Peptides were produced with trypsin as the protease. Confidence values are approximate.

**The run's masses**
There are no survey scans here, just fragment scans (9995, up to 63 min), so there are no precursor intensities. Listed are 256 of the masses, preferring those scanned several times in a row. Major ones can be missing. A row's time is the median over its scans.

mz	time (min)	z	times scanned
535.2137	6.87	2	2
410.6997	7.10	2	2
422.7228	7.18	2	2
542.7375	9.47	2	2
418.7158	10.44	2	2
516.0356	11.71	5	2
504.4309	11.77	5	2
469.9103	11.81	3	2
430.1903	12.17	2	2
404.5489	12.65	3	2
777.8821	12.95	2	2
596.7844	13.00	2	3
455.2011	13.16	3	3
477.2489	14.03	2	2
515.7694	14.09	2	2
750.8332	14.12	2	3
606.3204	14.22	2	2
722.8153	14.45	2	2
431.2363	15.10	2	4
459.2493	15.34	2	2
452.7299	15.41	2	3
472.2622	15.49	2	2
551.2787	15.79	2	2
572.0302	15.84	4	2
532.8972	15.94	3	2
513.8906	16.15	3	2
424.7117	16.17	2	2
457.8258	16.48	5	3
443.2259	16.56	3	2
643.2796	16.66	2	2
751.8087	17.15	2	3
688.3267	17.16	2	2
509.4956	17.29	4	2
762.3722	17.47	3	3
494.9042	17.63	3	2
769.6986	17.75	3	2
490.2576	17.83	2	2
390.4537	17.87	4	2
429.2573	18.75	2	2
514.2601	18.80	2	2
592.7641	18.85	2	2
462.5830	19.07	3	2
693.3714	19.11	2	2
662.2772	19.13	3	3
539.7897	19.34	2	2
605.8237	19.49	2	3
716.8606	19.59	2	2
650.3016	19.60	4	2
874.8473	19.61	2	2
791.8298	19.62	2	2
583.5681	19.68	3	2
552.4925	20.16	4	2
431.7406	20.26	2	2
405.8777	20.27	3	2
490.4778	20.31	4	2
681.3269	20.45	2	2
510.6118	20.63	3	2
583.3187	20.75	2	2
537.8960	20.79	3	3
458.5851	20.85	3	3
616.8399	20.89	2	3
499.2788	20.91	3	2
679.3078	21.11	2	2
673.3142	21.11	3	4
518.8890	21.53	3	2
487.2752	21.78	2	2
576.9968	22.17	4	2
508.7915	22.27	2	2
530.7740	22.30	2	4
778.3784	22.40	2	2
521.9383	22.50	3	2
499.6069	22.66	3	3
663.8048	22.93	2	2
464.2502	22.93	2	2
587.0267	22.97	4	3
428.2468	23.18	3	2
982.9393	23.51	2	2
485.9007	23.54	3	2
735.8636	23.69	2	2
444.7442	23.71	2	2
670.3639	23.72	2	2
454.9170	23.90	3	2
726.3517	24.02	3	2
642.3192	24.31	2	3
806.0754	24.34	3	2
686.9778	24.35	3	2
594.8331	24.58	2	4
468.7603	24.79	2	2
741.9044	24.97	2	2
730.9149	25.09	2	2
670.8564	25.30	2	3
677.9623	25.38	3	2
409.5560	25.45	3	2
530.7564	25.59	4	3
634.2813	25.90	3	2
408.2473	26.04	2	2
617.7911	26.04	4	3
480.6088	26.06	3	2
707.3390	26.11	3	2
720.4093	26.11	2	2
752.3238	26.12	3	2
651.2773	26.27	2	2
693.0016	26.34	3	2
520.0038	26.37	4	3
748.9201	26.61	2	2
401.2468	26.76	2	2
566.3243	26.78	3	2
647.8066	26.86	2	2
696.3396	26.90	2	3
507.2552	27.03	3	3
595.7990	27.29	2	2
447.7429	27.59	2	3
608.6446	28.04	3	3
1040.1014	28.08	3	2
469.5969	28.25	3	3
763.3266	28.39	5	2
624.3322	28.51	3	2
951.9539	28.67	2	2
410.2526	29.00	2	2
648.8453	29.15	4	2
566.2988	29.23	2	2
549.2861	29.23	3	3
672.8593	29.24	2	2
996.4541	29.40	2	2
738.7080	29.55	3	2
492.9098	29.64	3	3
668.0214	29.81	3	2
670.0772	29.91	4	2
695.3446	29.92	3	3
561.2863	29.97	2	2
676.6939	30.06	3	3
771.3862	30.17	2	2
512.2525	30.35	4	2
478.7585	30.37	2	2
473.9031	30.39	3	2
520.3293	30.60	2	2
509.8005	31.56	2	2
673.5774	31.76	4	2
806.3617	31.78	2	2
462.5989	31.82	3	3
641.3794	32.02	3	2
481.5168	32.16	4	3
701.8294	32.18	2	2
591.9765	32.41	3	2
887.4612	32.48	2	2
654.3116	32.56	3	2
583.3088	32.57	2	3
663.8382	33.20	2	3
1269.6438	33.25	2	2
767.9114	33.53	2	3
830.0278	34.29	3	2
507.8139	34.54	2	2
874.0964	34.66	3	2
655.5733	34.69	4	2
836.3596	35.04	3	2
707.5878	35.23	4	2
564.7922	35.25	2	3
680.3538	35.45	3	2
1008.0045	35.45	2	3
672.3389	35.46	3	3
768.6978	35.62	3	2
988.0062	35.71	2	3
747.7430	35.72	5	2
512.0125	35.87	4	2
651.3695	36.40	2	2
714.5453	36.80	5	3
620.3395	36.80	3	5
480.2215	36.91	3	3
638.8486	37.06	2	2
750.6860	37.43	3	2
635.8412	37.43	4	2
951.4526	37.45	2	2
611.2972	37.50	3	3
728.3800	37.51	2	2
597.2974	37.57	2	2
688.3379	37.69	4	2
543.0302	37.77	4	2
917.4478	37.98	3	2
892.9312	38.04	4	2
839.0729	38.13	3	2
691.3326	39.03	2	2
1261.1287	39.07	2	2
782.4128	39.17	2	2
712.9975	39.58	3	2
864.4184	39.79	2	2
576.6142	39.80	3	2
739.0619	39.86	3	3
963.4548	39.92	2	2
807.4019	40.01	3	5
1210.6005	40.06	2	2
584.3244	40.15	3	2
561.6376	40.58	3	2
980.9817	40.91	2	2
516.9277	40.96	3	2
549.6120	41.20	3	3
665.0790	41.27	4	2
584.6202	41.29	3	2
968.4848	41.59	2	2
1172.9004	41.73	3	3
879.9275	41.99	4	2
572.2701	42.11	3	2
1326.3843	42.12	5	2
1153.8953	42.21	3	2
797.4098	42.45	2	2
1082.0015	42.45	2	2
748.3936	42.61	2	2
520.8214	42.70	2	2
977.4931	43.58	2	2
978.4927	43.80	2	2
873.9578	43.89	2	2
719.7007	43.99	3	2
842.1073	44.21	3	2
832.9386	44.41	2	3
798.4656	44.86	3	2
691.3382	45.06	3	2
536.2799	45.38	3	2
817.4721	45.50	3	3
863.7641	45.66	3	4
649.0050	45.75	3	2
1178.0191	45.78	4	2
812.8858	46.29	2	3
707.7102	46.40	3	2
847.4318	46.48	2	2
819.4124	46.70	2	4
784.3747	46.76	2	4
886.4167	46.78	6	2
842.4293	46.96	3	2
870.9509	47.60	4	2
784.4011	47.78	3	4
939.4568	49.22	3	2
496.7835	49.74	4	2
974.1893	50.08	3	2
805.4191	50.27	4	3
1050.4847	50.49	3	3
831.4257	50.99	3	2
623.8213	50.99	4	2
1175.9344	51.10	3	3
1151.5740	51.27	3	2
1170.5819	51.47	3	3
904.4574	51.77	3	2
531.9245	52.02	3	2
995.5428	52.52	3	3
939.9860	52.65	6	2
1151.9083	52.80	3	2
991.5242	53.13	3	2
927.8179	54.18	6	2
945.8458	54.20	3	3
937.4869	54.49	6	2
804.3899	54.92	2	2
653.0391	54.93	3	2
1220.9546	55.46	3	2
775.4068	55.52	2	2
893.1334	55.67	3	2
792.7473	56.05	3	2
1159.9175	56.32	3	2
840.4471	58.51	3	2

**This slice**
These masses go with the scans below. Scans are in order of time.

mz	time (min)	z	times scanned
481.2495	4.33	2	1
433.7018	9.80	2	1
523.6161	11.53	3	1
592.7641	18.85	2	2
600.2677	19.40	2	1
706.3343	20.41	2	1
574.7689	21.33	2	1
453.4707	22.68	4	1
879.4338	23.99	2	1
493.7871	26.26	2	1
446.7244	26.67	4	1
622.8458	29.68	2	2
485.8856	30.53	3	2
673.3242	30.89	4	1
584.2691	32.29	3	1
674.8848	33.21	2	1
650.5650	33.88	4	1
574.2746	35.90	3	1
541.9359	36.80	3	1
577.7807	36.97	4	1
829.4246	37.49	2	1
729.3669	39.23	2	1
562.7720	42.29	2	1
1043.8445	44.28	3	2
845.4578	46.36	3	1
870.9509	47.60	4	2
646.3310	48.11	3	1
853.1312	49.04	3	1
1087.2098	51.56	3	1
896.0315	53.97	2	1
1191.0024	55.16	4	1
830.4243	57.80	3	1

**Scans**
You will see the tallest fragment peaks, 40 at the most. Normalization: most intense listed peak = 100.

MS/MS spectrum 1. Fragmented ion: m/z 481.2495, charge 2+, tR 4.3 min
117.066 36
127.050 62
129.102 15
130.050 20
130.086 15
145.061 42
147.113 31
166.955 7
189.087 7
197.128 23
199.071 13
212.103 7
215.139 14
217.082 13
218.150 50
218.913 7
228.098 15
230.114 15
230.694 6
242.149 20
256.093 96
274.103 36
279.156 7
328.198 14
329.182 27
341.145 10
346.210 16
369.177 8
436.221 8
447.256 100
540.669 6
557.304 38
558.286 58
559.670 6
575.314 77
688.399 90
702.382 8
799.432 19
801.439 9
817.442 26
What it could be:
1) GSELQTQAK 99%
Fragment assignments: 117.066 [a2]; 127.050 [b2-H2O]; 129.102 [y1-H2O]; 130.086 [y1-NH3]; 145.061 [b2]; 147.113 [y1]; 189.087 [internal-SE-CO]; 199.071 [internal-SE-H2O]; 212.103 [internal-QT-H2O]; 217.082 [internal-SE]; 218.150 [y2]; 230.114 [internal-QT]; 242.149 [internal-LQ]; 256.093 [b3-H2O]; 274.103 [b3]; 279.156 [y5-H2O++]; 328.198 [y3-H2O]; 329.182 [y3-NH3]; 346.210 [y3]; 369.177 [b4-H2O]; 447.256 [y4]; 557.304 [y5-H2O]; 558.286 [y5-NH3]; 575.314 [y5]; 688.399 [y6]; 799.432 [y7-H2O]; 817.442 [y7]

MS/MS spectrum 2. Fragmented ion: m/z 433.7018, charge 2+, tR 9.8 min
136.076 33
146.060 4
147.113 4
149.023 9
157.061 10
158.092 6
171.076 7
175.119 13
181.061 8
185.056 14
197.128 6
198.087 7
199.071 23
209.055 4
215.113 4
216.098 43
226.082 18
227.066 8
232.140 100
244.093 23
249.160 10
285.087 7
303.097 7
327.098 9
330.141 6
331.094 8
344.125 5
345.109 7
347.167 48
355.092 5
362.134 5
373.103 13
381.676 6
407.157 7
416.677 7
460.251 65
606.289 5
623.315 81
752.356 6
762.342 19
What it could be:
1) NEYLDGR 99%
Fragment assignments: 136.076 [imm. Y]; 158.092 [y1-NH3]; 175.119 [y1]; 215.113 [y2-NH3]; 216.098 [a2]; 226.082 [b2-H2O]; 227.066 [b2-NH3]; 232.140 [y2]; 244.093 [b2]; 330.141 [y3-NH3]; 347.167 [y3]; 407.157 [b3]; 460.251 [y4]; 606.289 [y5-NH3]; 623.315 [y5]; 752.356 [y6]

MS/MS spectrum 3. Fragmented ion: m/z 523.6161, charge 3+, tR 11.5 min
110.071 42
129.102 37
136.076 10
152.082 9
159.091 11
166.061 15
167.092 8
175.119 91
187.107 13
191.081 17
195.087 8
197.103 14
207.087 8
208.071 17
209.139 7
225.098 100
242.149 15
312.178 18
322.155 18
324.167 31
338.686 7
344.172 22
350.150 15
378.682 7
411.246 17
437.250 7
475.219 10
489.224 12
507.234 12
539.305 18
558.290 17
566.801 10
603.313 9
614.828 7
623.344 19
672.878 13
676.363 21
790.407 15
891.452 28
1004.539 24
What it could be:
1) SHVLQLTNHQVHR 99%
Fragment assignments: 110.071 [imm. H]; 175.119 [y1]; 197.103 [a2]; 207.087 [b2-H2O]; 225.098 [b2]; 242.149 [internal-LQ]; 312.178 [y2]; 324.167 [b3]; 338.686 [y5++]; 411.246 [y3]; 437.250 [b4]; 539.305 [y4]; 558.290 [y9-NH3++]; 566.801 [y9++]; 614.828 [y10-NH3++]; 623.344 [y10++]; 672.878 [y11++]; 676.363 [y5]; 790.407 [y6]; 891.452 [y7]; 1004.539 [y8]

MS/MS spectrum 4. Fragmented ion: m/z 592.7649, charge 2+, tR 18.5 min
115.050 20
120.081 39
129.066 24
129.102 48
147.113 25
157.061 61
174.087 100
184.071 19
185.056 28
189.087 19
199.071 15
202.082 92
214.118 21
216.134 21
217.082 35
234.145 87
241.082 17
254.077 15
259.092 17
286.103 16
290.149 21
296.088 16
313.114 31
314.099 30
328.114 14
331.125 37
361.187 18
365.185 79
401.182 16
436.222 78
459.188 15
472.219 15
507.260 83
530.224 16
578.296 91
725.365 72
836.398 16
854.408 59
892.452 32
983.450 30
What it could be:
1) NSEEFAAAMSK 99%
Fragment assignments: 120.081 [imm. F]; 129.102 [y1-H2O]; 147.113 [y1]; 174.087 [a2]; 184.071 [b2-H2O]; 185.056 [b2-NH3]; 189.087 [internal-SE-CO]; 199.071 [internal-SE-H2O]; 202.082 [b2]; 214.118 [internal-AAA]; 216.134 [y2-H2O]; 217.082 [internal-SE]; 234.145 [y2]; 241.082 [internal-EE-H2O]; 259.092 [internal-EE]; 290.149 [internal-FAA]; 313.114 [b3-H2O]; 314.099 [b3-NH3]; 331.125 [b3]; 361.187 [internal-FAAA]; 365.185 [y3]; 436.222 [y4]; 507.260 [y5]; 578.296 [y6]; 725.365 [y7]; 836.398 [y8-H2O]; 854.408 [y8]; 983.450 [y9]

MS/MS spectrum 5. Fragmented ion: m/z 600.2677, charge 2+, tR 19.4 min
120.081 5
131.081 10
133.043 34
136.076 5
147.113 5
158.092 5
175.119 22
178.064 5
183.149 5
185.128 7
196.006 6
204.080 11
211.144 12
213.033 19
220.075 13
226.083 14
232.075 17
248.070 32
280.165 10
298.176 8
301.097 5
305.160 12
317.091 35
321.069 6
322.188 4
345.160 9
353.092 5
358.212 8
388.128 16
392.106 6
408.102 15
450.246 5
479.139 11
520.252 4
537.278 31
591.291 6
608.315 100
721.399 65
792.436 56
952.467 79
What it could be:
1) SC[+57.0215]C[+57.0215]AIASQFR 99%
Fragment assignments: 120.081 [imm. F]; 133.043 [imm. C(cam)]; 158.092 [y1-NH3]; 175.119 [y1]; 185.128 [internal-AI]; 204.080 [internal-C[+57.0215]A-CO]; 220.075 [a2]; 232.075 [internal-C[+57.0215]A]; 248.070 [b2]; 305.160 [y2-NH3]; 321.069 [internal-C[+57.0215]C[+57.0215]]; 322.188 [y2]; 345.160 [internal-C[+57.0215]AI]; 392.106 [internal-C[+57.0215]C[+57.0215]A]; 408.102 [b3]; 450.246 [y3]; 479.139 [b4]; 520.252 [y4-NH3]; 537.278 [y4]; 591.291 [y5-NH3]; 608.315 [y5]; 721.399 [y6]; 792.436 [y7]; 952.467 [y8]

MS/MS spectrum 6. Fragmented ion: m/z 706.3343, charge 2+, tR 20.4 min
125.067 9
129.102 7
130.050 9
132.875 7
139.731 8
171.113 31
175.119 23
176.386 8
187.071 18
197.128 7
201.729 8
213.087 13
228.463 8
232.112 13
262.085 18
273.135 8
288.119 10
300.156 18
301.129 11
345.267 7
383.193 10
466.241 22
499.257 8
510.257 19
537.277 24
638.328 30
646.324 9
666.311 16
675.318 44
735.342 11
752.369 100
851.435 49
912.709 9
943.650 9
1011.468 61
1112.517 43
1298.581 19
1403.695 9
What it could be:
1) LGETC[+57.0215]VNTAGSFR 99%
Fragment assignments: 171.113 [b2]; 175.119 [y1]; 187.071 [internal-GE]; 262.085 [internal-TC[+57.0215]]; 288.119 [internal-GET]; 300.156 [b3]; 383.193 [b4-H2O]; 466.241 [y4]; 537.277 [y5]; 638.328 [y6]; 735.342 [y7-NH3]; 752.369 [y7]; 851.435 [y8]; 1011.468 [y9]; 1112.517 [y10]; 1298.581 [y12]

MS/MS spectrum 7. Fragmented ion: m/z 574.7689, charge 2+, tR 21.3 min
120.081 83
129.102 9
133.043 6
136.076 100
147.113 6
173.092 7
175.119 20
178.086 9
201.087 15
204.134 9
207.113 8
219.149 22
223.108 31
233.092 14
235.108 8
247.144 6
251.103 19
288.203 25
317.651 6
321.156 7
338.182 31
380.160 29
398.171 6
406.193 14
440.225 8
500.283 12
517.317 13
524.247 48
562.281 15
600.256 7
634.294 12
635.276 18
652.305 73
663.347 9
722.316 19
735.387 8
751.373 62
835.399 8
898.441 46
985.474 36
What it could be:
1) YSFVQGEYR 90%
Fragment assignments: 120.081 [imm. F]; 136.076 [imm. Y]; 175.119 [y1]; 207.113 [internal-SF-CO]; 219.149 [internal-FV-CO]; 223.108 [a2]; 233.092 [b2-H2O]; 235.108 [internal-SF]; 247.144 [internal-FV]; 251.103 [b2]; 317.651 [y5-H2O++]; 321.156 [y2-NH3]; 338.182 [y2]; 380.160 [b3-H2O]; 398.171 [b3]; 524.247 [y4]; 634.294 [y5-H2O]; 635.276 [y5-NH3]; 652.305 [y5]; 751.373 [y6]; 898.441 [y7]; 985.474 [y8]

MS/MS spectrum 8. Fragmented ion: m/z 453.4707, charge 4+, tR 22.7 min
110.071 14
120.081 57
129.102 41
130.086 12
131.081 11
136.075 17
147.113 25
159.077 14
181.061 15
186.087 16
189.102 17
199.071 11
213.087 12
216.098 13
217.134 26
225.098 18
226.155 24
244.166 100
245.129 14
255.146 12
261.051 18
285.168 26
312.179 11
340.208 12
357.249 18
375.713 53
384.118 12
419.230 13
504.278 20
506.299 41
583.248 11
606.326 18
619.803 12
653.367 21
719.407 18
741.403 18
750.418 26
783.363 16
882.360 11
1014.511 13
What it could be:
1) EGPSGRQGSM[+15.9949]GPPGTPGPK with an M+1 precursor 60%
2) other 40%
Fragment assignments: 129.102 [y1-H2O]; 130.086 [y1-NH3]; 147.113 [y1]; 159.077 [a2]; 226.155 [y2-H2O]; 244.166 [y2]; 375.713 [y8++]; 653.367 [y7]; 750.418 [y8]

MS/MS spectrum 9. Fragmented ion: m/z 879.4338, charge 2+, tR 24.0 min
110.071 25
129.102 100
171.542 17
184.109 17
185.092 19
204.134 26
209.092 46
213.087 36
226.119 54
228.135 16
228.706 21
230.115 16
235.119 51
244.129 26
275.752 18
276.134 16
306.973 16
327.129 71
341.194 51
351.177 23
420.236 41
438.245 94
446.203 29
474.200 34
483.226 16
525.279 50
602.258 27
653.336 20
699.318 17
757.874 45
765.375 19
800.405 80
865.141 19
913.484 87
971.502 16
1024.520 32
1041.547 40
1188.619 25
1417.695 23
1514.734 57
What it could be:
1) DKPDNFQLFQSPHGK 99%
Fragment assignments: 110.071 [imm. H]; 129.102 [y1-H2O]; 185.092 [internal-SP]; 204.134 [y2]; 213.087 [internal-PD]; 226.119 [b2-H2O]; 235.119 [internal-PH]; 244.129 [b2]; 276.134 [internal-FQ]; 327.129 [internal-PDN]; 341.194 [y3]; 420.236 [y4-H2O]; 438.245 [y4]; 474.200 [internal-PDNF]; 525.279 [y5]; 602.258 [internal-PDNFQ]; 653.336 [y6]; 699.318 [b6-H2O]; 757.874 [y13++]; 800.405 [y7]; 913.484 [y8]; 1024.520 [y9-NH3]; 1041.547 [y9]; 1188.619 [y10]; 1514.734 [y13]

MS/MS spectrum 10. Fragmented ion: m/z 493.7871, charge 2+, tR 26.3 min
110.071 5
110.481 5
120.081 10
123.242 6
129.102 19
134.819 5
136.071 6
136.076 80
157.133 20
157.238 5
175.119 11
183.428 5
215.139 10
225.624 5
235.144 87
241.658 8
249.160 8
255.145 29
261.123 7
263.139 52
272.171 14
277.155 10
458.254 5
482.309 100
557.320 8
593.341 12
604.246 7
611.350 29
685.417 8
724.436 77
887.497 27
What it could be:
1) VYLEPLPR 99%
Fragment assignments: 136.076 [imm. Y]; 175.119 [y1]; 235.144 [a2]; 241.658 [y4++]; 249.160 [internal-YL-CO]; 255.145 [y2-NH3]; 263.139 [b2]; 272.171 [y2]; 277.155 [internal-YL]; 482.309 [y4]; 593.341 [y5-H2O]; 611.350 [y5]; 724.436 [y6]; 887.497 [y7]

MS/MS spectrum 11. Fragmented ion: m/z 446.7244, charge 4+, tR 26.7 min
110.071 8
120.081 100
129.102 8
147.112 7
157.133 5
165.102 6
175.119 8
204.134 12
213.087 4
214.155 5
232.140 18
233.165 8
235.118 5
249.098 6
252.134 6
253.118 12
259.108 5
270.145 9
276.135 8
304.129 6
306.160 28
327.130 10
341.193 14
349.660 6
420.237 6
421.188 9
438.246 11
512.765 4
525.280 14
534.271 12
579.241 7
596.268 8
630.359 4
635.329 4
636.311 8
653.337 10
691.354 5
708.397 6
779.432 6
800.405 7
Compared with scan 9, the neutral mass is about 26.02 Da heavier. Recurring here: that scan's y2, y3, y4, y5, y6 and y7. Shifted by that mass: that scan's b2 to 270.145.
What it could be:
1) [+26.0157]-DKPDNFQLFQSPHGK 85%
2) other 15%
Fragment assignments: 110.071 [imm. H]; 120.081 [imm. F]; 129.102 [y1-H2O]; 147.112 [y1]; 204.134 [y2]; 213.087 [internal-PD]; 235.118 [internal-PH]; 252.134 [b2-H2O]; 253.118 [b2-NH3]; 270.145 [b2]; 276.135 [internal-FQ]; 327.130 [internal-PDN]; 341.193 [y3]; 420.237 [y4-H2O]; 438.246 [y4]; 512.765 [y9-NH3++]; 525.280 [y5]; 579.241 [b5-NH3]; 596.268 [b5]; 635.329 [y6-H2O]; 636.311 [y6-NH3]; 653.337 [y6]; 800.405 [y7]

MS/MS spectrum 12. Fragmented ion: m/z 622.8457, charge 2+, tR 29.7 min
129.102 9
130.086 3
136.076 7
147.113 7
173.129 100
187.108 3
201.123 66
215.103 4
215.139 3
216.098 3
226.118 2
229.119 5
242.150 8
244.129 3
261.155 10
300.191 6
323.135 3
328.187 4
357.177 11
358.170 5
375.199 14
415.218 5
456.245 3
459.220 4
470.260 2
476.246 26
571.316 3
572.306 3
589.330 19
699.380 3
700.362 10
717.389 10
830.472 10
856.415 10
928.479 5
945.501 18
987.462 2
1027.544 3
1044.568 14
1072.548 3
What it could be:
1) SLVDLQLTNNK 99%
Fragment assignments: 129.102 [y1-H2O]; 130.086 [y1-NH3]; 147.113 [y1]; 173.129 [a2]; 187.108 [internal-VD-CO]; 201.123 [b2]; 215.103 [internal-VD]; 215.139 [internal-LT]; 216.098 [internal-TN]; 229.119 [internal-DL]; 242.150 [internal-LQ]; 244.129 [y2-NH3]; 261.155 [y2]; 300.191 [b3]; 328.187 [internal-LVD]; 357.177 [internal-DLQ]; 358.170 [y3-NH3]; 375.199 [y3]; 415.218 [b4]; 456.245 [internal-VDLQ]; 459.220 [y4-NH3]; 470.260 [internal-DLQL]; 476.246 [y4]; 571.316 [y5-H2O]; 572.306 [y5-NH3]; 589.330 [y5]; 699.380 [y6-H2O]; 700.362 [y6-NH3]; 717.389 [y6]; 830.472 [y7]; 928.479 [y8-NH3]; 945.501 [y8]; 1027.544 [y9-NH3]; 1044.568 [y9]

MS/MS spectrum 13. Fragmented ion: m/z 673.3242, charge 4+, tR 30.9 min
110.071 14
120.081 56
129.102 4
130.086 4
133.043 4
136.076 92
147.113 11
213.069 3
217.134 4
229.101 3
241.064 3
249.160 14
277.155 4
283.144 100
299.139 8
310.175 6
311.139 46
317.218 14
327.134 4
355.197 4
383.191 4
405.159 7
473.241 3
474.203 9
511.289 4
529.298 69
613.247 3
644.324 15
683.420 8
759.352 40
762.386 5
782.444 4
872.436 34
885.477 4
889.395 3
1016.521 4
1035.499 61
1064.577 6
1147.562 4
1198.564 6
What it could be:
1) C[+57.0215]PFPSRPDN[+0.9840]GFVNHPANPVLYYK 70%
2) C[+57.0215]PFPSRPDNGFVN[+0.9840]HPANPVLYYK 15%
3) other 15%
The peaks do not settle the modification site.
Fragment assignments (first sequence): 110.071 [imm. H]; 120.081 [imm. F]; 129.102 [y1-H2O]; 130.086 [y1-NH3]; 133.043 [a1]; 136.076 [imm. Y]; 147.113 [y1]; 310.175 [y2]; 405.159 [b3]; 473.241 [y3]; 782.444 [y6]; 889.395 [b16-NH3++]; 1064.577 [y9]

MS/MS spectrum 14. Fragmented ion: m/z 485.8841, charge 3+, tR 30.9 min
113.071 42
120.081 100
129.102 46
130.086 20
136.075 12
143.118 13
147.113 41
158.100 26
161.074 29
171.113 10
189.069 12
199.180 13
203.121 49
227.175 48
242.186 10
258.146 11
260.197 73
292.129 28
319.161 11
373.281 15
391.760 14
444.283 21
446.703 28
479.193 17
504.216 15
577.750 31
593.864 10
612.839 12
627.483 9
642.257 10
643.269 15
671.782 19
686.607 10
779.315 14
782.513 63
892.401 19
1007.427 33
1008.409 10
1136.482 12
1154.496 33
What it could be:
1) LGMFDLHYC[+57.0215]D[+57.0215]K 90%
Fragment assignments: 120.081 [imm. F]; 129.102 [y1-H2O]; 130.086 [y1-NH3]; 136.075 [imm. Y]; 143.118 [a2]; 147.113 [y1]; 161.074 [internal-GM-CO]; 171.113 [b2]; 189.069 [internal-GM]; 319.161 [y2]; 446.703 [y6++]; 479.193 [y3]; 504.216 [y7++]; 577.750 [y8++]; 642.257 [y4]; 643.269 [y9++]; 671.782 [y10++]; 779.315 [y5]; 892.401 [y6]; 1007.427 [y7]; 1136.482 [y8-H2O]; 1154.496 [y8]

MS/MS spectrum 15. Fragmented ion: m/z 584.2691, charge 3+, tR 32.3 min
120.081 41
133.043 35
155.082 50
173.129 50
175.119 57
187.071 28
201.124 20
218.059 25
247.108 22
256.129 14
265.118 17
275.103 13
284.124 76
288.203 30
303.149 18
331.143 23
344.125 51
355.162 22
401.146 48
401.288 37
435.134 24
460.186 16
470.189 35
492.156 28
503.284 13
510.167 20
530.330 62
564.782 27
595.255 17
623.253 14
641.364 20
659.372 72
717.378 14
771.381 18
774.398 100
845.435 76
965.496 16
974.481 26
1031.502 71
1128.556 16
What it could be:
1) EYC[+57.0215]GIPGEADEELLR 99%
Fragment assignments: 133.043 [imm. C(cam)]; 155.082 [internal-PG]; 175.119 [y1]; 187.071 [internal-GE]; 218.059 [internal-C[+57.0215]G]; 265.118 [a2]; 275.103 [b2-H2O]; 284.124 [internal-PGE]; 288.203 [y2]; 331.143 [internal-C[+57.0215]GI]; 355.162 [internal-PGEA]; 401.288 [y3]; 435.134 [b3-H2O]; 470.189 [internal-PGEAD]; 492.156 [b4-H2O]; 510.167 [b4]; 530.330 [y4]; 564.782 [y10++]; 595.255 [a5]; 623.253 [b5]; 641.364 [y5-H2O]; 659.372 [y5]; 774.398 [y6]; 845.435 [y7]; 974.481 [y8]; 1031.502 [y9]; 1128.556 [y10]

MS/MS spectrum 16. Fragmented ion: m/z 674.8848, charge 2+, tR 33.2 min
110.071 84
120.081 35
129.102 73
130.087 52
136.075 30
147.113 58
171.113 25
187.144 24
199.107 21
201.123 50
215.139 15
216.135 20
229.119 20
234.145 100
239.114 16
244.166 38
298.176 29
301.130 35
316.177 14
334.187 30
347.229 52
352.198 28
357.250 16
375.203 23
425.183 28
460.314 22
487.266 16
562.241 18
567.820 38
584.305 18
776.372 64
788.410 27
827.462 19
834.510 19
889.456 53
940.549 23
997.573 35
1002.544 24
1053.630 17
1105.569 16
What it could be:
1) ITHYNFLILSK 99%
Fragment assignments: 110.071 [imm. H]; 120.081 [imm. F]; 129.102 [y1-H2O]; 130.087 [y1-NH3]; 136.075 [imm. Y]; 147.113 [y1]; 187.144 [a2]; 201.123 [internal-LS]; 215.139 [b2]; 216.135 [y2-H2O]; 234.145 [y2]; 239.114 [internal-TH]; 301.130 [internal-HY]; 334.187 [b3-H2O]; 347.229 [y3]; 352.198 [b3]; 375.203 [internal-NFL]; 425.183 [internal-YNF]; 460.314 [y4]; 562.241 [internal-HYNF]; 567.820 [y9++]; 776.372 [b6]; 834.510 [y7]; 889.456 [b7]; 997.573 [y8]; 1002.544 [b8]

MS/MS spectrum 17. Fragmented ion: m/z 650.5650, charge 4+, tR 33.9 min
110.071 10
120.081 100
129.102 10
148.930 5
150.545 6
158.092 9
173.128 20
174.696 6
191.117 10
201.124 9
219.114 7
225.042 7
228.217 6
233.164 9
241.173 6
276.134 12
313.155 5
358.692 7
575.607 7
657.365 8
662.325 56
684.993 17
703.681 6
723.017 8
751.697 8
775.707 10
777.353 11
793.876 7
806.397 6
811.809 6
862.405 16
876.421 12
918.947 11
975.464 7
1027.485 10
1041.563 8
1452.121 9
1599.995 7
What it could be:
1) GAFASLSELHC[+57.0215]DKLH[+57.0215]VDPENFR 20%
2) GAFASLSELHC[+57.0215]D[+57.0215]KLHVDPENFR 10%
3) GAFASLSELHC[+57.0215]DK[+57.0215]LHVDPENFR 10%
4) other 60%
The peaks do not settle the modification site.
Fragment assignments (first sequence): 110.071 [imm. H]; 120.081 [imm. F]; 158.092 [y1-NH3]; 173.128 [internal-SL-CO]; 191.117 [internal-AF-CO]; 201.124 [internal-SL]; 219.114 [internal-AF]; 276.134 [b3]; 662.325 [y5]; 684.993 [y16+++]; 751.697 [y18+++]; 777.353 [y6]; 793.876 [y12++]; 862.405 [b15++]; 876.421 [y7]; 918.947 [y14++]

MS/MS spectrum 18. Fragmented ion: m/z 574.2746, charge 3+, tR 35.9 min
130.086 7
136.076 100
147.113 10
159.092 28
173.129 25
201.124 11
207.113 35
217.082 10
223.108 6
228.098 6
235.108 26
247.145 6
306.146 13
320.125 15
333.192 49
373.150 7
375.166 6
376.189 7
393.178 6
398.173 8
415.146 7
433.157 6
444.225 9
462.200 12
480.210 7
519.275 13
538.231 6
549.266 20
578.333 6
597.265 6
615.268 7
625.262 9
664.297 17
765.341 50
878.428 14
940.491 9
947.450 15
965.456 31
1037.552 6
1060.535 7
What it could be: unassigned

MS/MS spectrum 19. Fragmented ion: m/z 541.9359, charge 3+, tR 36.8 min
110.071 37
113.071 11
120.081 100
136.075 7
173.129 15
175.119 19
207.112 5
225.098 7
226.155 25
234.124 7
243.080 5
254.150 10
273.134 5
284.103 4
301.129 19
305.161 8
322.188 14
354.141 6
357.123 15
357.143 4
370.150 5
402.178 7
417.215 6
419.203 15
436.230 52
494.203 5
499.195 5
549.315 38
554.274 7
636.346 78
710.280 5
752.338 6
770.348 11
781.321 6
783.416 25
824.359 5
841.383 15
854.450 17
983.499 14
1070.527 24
What it could be:
1) [+26.0157]-NLYHSEAFSINFR 85%
2) other 15%
Fragment assignments: 110.071 [imm. H]; 113.071 [a1]; 120.081 [imm. F]; 136.075 [imm. Y]; 175.119 [y1]; 225.098 [internal-HS]; 226.155 [a2]; 254.150 [b2]; 273.134 [internal-YH-CO]; 301.129 [internal-YH]; 305.161 [y2-NH3]; 322.188 [y2]; 354.141 [internal-HSE]; 417.215 [b3]; 419.203 [y3-NH3]; 436.230 [y3]; 549.315 [y4]; 554.274 [b4]; 636.346 [y5]; 752.338 [b6-H2O]; 770.348 [b6]; 783.416 [y6]; 824.359 [b7-NH3]; 841.383 [b7]; 854.450 [y7]; 983.499 [y8]; 1070.527 [y9]

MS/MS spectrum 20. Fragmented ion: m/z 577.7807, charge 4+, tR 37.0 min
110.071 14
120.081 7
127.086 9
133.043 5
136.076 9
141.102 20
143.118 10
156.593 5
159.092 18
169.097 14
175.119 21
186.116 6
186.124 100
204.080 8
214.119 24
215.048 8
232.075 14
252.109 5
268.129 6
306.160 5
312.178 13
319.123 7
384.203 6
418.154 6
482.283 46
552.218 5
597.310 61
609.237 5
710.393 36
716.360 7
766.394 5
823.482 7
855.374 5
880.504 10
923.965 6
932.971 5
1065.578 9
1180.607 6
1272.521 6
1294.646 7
What it could be:
1) NVAC[+57.0215]WFVHNN[+0.9840]GQGLIDGIHR 95%
Fragment assignments: 110.071 [imm. H]; 120.081 [imm. F]; 133.043 [imm. C(cam)]; 156.593 [y2++]; 159.092 [imm. W]; 175.119 [y1]; 186.124 [a2]; 204.080 [internal-AC[+57.0215]-CO]; 214.119 [b2]; 232.075 [internal-AC[+57.0215]]; 252.109 [internal-HN]; 268.129 [b3-NH3]; 312.178 [y2]; 384.203 [internal-FVH]; 418.154 [internal-AC[+57.0215]W]; 482.283 [y4]; 597.310 [y5]; 710.393 [y6]; 716.360 [y13++]; 823.482 [y7]; 880.504 [y8]; 1065.578 [y10]; 1180.607 [y11]; 1294.646 [y12]

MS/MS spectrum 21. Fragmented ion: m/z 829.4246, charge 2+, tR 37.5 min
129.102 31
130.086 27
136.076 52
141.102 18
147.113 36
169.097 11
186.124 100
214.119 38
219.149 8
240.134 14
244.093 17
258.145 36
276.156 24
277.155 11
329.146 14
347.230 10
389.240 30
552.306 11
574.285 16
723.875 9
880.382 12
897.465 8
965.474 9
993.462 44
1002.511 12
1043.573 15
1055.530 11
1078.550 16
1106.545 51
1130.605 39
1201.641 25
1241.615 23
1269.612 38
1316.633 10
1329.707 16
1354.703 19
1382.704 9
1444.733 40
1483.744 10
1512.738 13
What it could be: unknown

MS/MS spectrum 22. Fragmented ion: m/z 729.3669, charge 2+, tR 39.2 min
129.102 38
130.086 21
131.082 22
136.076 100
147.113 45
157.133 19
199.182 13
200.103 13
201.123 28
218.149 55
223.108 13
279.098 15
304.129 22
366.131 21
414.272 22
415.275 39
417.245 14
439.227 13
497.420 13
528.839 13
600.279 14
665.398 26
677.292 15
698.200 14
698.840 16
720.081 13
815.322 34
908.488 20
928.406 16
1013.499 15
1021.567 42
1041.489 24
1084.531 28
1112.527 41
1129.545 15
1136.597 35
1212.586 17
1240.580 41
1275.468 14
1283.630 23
What it could be:
1) ASYDLQDLLAQAK plus a sodium ion in place of a proton (+21.982 Da), site not determined 90%
Fragment assignments: 129.102 [y1-H2O]; 130.086 [y1-NH3]; 131.082 [a2]; 136.076 [imm. Y]; 147.113 [y1]; 200.103 [internal-AQ]; 201.123 [y2-NH3]; 218.149 [y2]; 279.098 [internal-YD]; 304.129 [b3-H2O]; 366.131 [internal-SYD]; 417.245 [y4]; 815.322 [b7]; 908.488 [y8]; 928.406 [b8]; 1013.499 [a9]; 1021.567 [y9]; 1041.489 [b9]; 1084.531 [a10]; 1112.527 [b10]; 1136.597 [y10]; 1212.586 [a11]; 1240.580 [b11]

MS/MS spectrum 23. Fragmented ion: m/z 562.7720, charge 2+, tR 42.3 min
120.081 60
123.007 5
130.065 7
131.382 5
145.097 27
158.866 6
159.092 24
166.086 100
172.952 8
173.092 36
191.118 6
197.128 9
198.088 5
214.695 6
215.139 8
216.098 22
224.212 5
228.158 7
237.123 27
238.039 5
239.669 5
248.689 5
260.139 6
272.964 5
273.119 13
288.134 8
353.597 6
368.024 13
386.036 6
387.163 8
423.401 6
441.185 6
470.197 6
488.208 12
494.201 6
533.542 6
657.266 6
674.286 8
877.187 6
What it could be:
1) SQGNTWLTAF 99%
Fragment assignments: 120.081 [imm. F]; 145.097 [internal-TA-CO]; 159.092 [imm. W]; 166.086 [y1]; 173.092 [internal-TA]; 197.128 [internal-LT-H2O]; 198.088 [b2-H2O]; 215.139 [internal-LT]; 216.098 [b2]; 237.123 [y2]; 260.139 [internal-TW-CO]; 273.119 [b3]; 288.134 [internal-TW]; 387.163 [b4]; 470.197 [b5-H2O]; 488.208 [b5]; 657.266 [b6-NH3]; 674.286 [b6]

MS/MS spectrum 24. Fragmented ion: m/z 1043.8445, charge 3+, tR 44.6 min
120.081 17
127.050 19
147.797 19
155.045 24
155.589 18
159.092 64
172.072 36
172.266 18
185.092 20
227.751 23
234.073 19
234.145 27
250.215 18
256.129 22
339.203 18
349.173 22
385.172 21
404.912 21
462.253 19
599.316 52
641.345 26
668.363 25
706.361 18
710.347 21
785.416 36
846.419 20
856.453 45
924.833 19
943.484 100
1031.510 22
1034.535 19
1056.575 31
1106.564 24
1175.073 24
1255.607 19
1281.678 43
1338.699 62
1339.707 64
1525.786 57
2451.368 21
What it could be:
1) GNSPASEGLLTFDASSAWGPQISASVHLDSK 90%
Fragment assignments: 120.081 [imm. F]; 155.045 [b2-NH3]; 159.092 [imm. W]; 172.072 [b2]; 185.092 [internal-SP]; 234.145 [y2]; 256.129 [internal-SPA]; 339.203 [internal-PQI]; 349.173 [y3]; 385.172 [internal-PASE]; 462.253 [y4]; 599.316 [y5]; 641.345 [y12++]; 785.416 [y7]; 856.453 [y8]; 943.484 [y9]; 1056.575 [y10]; 1281.678 [y12]; 1338.699 [y13]; 1339.707 [y13 iso1]

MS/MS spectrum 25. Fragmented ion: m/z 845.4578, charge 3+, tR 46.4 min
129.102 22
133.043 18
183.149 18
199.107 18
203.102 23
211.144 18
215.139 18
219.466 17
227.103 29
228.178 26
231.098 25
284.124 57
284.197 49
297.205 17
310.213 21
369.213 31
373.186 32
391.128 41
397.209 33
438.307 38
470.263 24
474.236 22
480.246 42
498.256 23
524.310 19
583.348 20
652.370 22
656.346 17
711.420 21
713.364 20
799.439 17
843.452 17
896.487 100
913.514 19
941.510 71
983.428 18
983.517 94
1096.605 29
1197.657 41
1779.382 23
What it could be:
1) TEC[+57.0215]LKPIVPEGLTLSPFQTLYK 90%
Fragment assignments: 129.102 [y1-H2O]; 133.043 [imm. C(cam)]; 203.102 [a2]; 231.098 [b2]; 284.124 [internal-PEG]; 310.213 [internal-PIV]; 373.186 [internal-PFQ]; 391.128 [b3]; 397.209 [internal-PEGL]; 438.307 [internal-KPIV]; 474.236 [internal-PFQT]; 498.256 [internal-PEGLT]; 524.310 [y4]; 652.370 [y5]; 799.439 [y6]; 896.487 [y7]; 913.514 [a8]; 941.510 [b8]; 983.517 [y8]; 1096.605 [y9]; 1197.657 [y10]

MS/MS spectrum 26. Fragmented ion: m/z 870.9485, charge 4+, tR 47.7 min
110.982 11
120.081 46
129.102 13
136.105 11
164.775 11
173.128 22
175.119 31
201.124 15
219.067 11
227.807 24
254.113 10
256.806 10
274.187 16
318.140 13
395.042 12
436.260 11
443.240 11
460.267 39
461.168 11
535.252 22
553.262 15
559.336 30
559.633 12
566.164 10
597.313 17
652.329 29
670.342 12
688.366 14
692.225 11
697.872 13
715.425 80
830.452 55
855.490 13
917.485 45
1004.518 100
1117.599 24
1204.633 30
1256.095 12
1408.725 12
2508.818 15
What it could be:
1) ESGPSLVKPSQTLSLTC[+57.0215]TVSGFSLSSN[+0.9840]GVVWVR 90%
Fragment assignments: 120.081 [imm. F]; 173.128 [internal-SL-CO]; 175.119 [y1]; 201.124 [internal-SL]; 274.187 [y2]; 443.240 [y3-NH3]; 460.267 [y3]; 553.262 [b6-H2O]; 559.336 [y4]; 597.313 [b12-H2O++]; 652.329 [b7-H2O]; 670.342 [b7]; 715.425 [y6]; 830.452 [y7]; 917.485 [y8]; 1004.518 [y9]; 1117.599 [y10]; 1204.633 [y11]; 1408.725 [y13]

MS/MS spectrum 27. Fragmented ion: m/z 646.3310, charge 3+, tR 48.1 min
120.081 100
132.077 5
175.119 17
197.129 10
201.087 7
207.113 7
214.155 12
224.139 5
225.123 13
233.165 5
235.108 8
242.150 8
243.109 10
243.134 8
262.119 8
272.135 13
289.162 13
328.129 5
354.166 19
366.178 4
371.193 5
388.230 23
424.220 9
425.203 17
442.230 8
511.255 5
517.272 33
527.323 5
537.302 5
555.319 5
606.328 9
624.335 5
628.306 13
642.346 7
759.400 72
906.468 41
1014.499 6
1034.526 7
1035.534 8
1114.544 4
What it could be:
1) QLEALSFNQFLEEVNR 99%
Fragment assignments: 120.081 [imm. F]; 175.119 [y1]; 201.087 [internal-EA]; 207.113 [internal-SF-CO]; 214.155 [a2]; 224.139 [b2-H2O]; 225.123 [b2-NH3]; 235.108 [internal-SF]; 242.150 [b2]; 243.109 [internal-NQ]; 243.134 [internal-LE]; 262.119 [internal-FN]; 272.135 [y2-NH3]; 289.162 [y2]; 354.166 [b3-NH3]; 371.193 [b3]; 388.230 [y3]; 424.220 [b4-H2O]; 425.203 [b4-NH3]; 442.230 [b4]; 517.272 [y4]; 537.302 [b5-H2O]; 555.319 [b5]; 624.335 [b6-H2O]; 628.306 [y5-H2O]; 642.346 [b6]; 759.400 [y6]; 906.468 [y7]; 1034.526 [y8]; 1035.534 [y8 iso1]

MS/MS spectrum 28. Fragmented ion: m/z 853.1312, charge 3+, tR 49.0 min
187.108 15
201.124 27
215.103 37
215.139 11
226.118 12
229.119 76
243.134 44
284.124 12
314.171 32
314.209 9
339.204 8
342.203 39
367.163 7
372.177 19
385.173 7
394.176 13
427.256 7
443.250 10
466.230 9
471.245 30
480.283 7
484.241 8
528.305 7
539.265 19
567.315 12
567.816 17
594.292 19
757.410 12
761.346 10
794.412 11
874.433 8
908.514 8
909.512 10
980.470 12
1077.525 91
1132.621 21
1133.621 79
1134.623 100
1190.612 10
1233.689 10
What it could be: no peptide assigned

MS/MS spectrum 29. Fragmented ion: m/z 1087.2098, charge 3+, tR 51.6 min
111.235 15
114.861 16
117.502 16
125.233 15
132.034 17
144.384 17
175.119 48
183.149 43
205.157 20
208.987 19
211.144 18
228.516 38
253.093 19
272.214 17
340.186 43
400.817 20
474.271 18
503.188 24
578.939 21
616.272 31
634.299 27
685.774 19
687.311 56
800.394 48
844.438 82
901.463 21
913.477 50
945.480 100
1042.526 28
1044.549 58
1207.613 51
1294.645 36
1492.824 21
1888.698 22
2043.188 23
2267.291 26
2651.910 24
What it could be:
1) YSHDIALLELDEPLELNSYVTPIC[+57.0215]IADR 99%
Fragment assignments: 175.119 [y1]; 183.149 [internal-PL-CO]; 211.144 [internal-PL]; 253.093 [internal-HD]; 340.186 [internal-EPL]; 474.271 [y4]; 503.188 [b4]; 616.272 [b5]; 634.299 [y5]; 687.311 [b6]; 800.394 [b7]; 844.438 [y7]; 913.477 [b8]; 945.480 [y8]; 1042.526 [b9]; 1044.549 [y9]; 1207.613 [y10]; 1294.645 [y11]

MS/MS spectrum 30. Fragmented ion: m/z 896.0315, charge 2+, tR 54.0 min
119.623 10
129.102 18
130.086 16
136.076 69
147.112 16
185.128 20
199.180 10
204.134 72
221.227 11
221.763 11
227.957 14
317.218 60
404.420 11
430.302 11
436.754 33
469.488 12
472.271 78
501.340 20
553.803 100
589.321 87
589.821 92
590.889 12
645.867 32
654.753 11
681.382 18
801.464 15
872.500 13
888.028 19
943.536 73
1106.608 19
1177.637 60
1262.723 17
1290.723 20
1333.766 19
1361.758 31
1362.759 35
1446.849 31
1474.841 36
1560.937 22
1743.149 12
What it could be:
1) RPYTVAIAAYALALLGK 99%
Fragment assignments: 129.102 [y1-H2O]; 130.086 [y1-NH3]; 136.076 [imm. Y]; 147.112 [y1]; 185.128 [internal-AI]; 204.134 [y2]; 317.218 [y3]; 430.302 [y4]; 436.754 [b8++]; 472.271 [b9++]; 501.340 [y5]; 553.803 [b10++]; 589.321 [b11++]; 589.821 [b11++ iso1]; 645.867 [b12++]; 681.382 [b13++]; 801.464 [b7]; 872.500 [b8]; 943.536 [b9]; 1106.608 [b10]; 1177.637 [b11]; 1262.723 [a12]; 1290.723 [b12]; 1333.766 [a13]; 1361.758 [b13]; 1362.759 [b13 iso1]; 1446.849 [a14]; 1474.841 [b14]

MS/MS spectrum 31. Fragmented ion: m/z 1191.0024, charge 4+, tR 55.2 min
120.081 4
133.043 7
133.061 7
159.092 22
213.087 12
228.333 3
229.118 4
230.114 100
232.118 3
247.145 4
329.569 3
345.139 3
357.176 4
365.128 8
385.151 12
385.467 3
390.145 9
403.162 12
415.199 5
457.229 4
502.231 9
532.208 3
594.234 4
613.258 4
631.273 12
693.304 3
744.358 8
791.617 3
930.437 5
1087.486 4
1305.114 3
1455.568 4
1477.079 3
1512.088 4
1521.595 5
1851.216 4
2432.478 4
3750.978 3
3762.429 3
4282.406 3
What it could be:
1) DTWVELWPEAEEC[+57.0215]QDEENQKQC[+57.0215]EDLANFTENMVVFGC[+57.0215]PN 90%
Fragment assignments: 120.081 [imm. F]; 133.043 [imm. C(cam)]; 133.061 [y1]; 159.092 [imm. W]; 213.087 [y2-NH3]; 229.118 [internal-VE]; 230.114 [y2]; 247.145 [internal-VF]; 345.139 [internal-TEN]; 365.128 [internal-FGC[+57.0215]]; 385.151 [b3-H2O]; 390.145 [y3]; 403.162 [b3]; 415.199 [internal-WVE]; 502.231 [b4]; 594.234 [y5]; 613.258 [b5-H2O]; 631.273 [b5]; 693.304 [y6]; 744.358 [b6]; 930.437 [b7]

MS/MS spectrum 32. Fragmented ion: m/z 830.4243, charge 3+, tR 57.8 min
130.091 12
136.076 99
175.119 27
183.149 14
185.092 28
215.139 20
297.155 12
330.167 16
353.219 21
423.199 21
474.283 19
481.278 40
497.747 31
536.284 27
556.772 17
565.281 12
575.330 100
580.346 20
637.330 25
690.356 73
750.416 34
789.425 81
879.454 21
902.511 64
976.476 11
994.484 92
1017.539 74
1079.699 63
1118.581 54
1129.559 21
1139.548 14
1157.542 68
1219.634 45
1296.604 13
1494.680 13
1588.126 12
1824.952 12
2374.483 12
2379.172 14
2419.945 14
What it could be:
1) IGDHLTLEDYLTTDLVDTWLR 99%
Fragment assignments: 136.076 [imm. Y]; 175.119 [y1]; 215.139 [internal-LT]; 330.167 [internal-TDL]; 423.199 [b4]; 474.283 [y3]; 497.747 [b9++]; 536.284 [b5]; 575.330 [y4]; 637.330 [b6]; 690.356 [y5]; 750.416 [b7]; 789.425 [y6]; 879.454 [b8]; 902.511 [y7]; 976.476 [b9-H2O]; 994.484 [b9]; 1017.539 [y8]; 1118.581 [y9]; 1129.559 [a10]; 1139.548 [b10-H2O]; 1157.542 [b10]; 1219.634 [y10]

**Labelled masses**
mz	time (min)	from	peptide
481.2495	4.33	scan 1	GSELQTQAK
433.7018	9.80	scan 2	NEYLDGR
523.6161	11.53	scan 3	SHVLQLTNHQVHR
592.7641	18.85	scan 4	NSEEFAAAMSK
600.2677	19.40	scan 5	SC[+57.0215]C[+57.0215]AIASQFR
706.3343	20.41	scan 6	LGETC[+57.0215]VNTAGSFR
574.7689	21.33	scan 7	YSFVQGEYR
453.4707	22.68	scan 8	EGPSGRQGSM[+15.9949]GPPGTPGPK with an M+1 precursor (uncertain)
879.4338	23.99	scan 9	DKPDNFQLFQSPHGK
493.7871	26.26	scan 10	VYLEPLPR
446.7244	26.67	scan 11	[+26.0157]-DKPDNFQLFQSPHGK
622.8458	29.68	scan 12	SLVDLQLTNNK
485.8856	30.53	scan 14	LGMFDLHYC[+57.0215]D[+57.0215]K
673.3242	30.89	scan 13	C[+57.0215]PFPSRPDN[+0.9840]GFVNHPANPVLYYK (site uncertain)
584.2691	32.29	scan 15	EYC[+57.0215]GIPGEADEELLR
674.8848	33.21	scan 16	ITHYNFLILSK
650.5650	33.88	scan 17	GAFASLSELHC[+57.0215]DKLH[+57.0215]VDPENFR (only a guess)
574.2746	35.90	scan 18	unknown
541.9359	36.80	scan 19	[+26.0157]-NLYHSEAFSINFR
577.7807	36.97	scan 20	NVAC[+57.0215]WFVHNN[+0.9840]GQGLIDGIHR
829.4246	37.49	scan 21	unknown
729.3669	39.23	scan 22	ASYDLQDLLAQAK and a sodium ion in place of a proton (+21.982 Da), position not fixed by the fragments
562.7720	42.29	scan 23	SQGNTWLTAF
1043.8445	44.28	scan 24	GNSPASEGLLTFDASSAWGPQISASVHLDSK
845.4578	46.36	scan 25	TEC[+57.0215]LKPIVPEGLTLSPFQTLYK
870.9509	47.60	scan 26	ESGPSLVKPSQTLSLTC[+57.0215]TVSGFSLSSN[+0.9840]GVVWVR
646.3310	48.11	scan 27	QLEALSFNQFLEEVNR
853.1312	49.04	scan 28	unknown
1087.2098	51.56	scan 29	YSHDIALLELDEPLELNSYVTPIC[+57.0215]IADR
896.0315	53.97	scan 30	RPYTVAIAAYALALLGK
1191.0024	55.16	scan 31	DTWVELWPEAEEC[+57.0215]QDEENQKQC[+57.0215]EDLANFTENMVVFGC[+57.0215]PN
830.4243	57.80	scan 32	IGDHLTLEDYLTTDLVDTWLR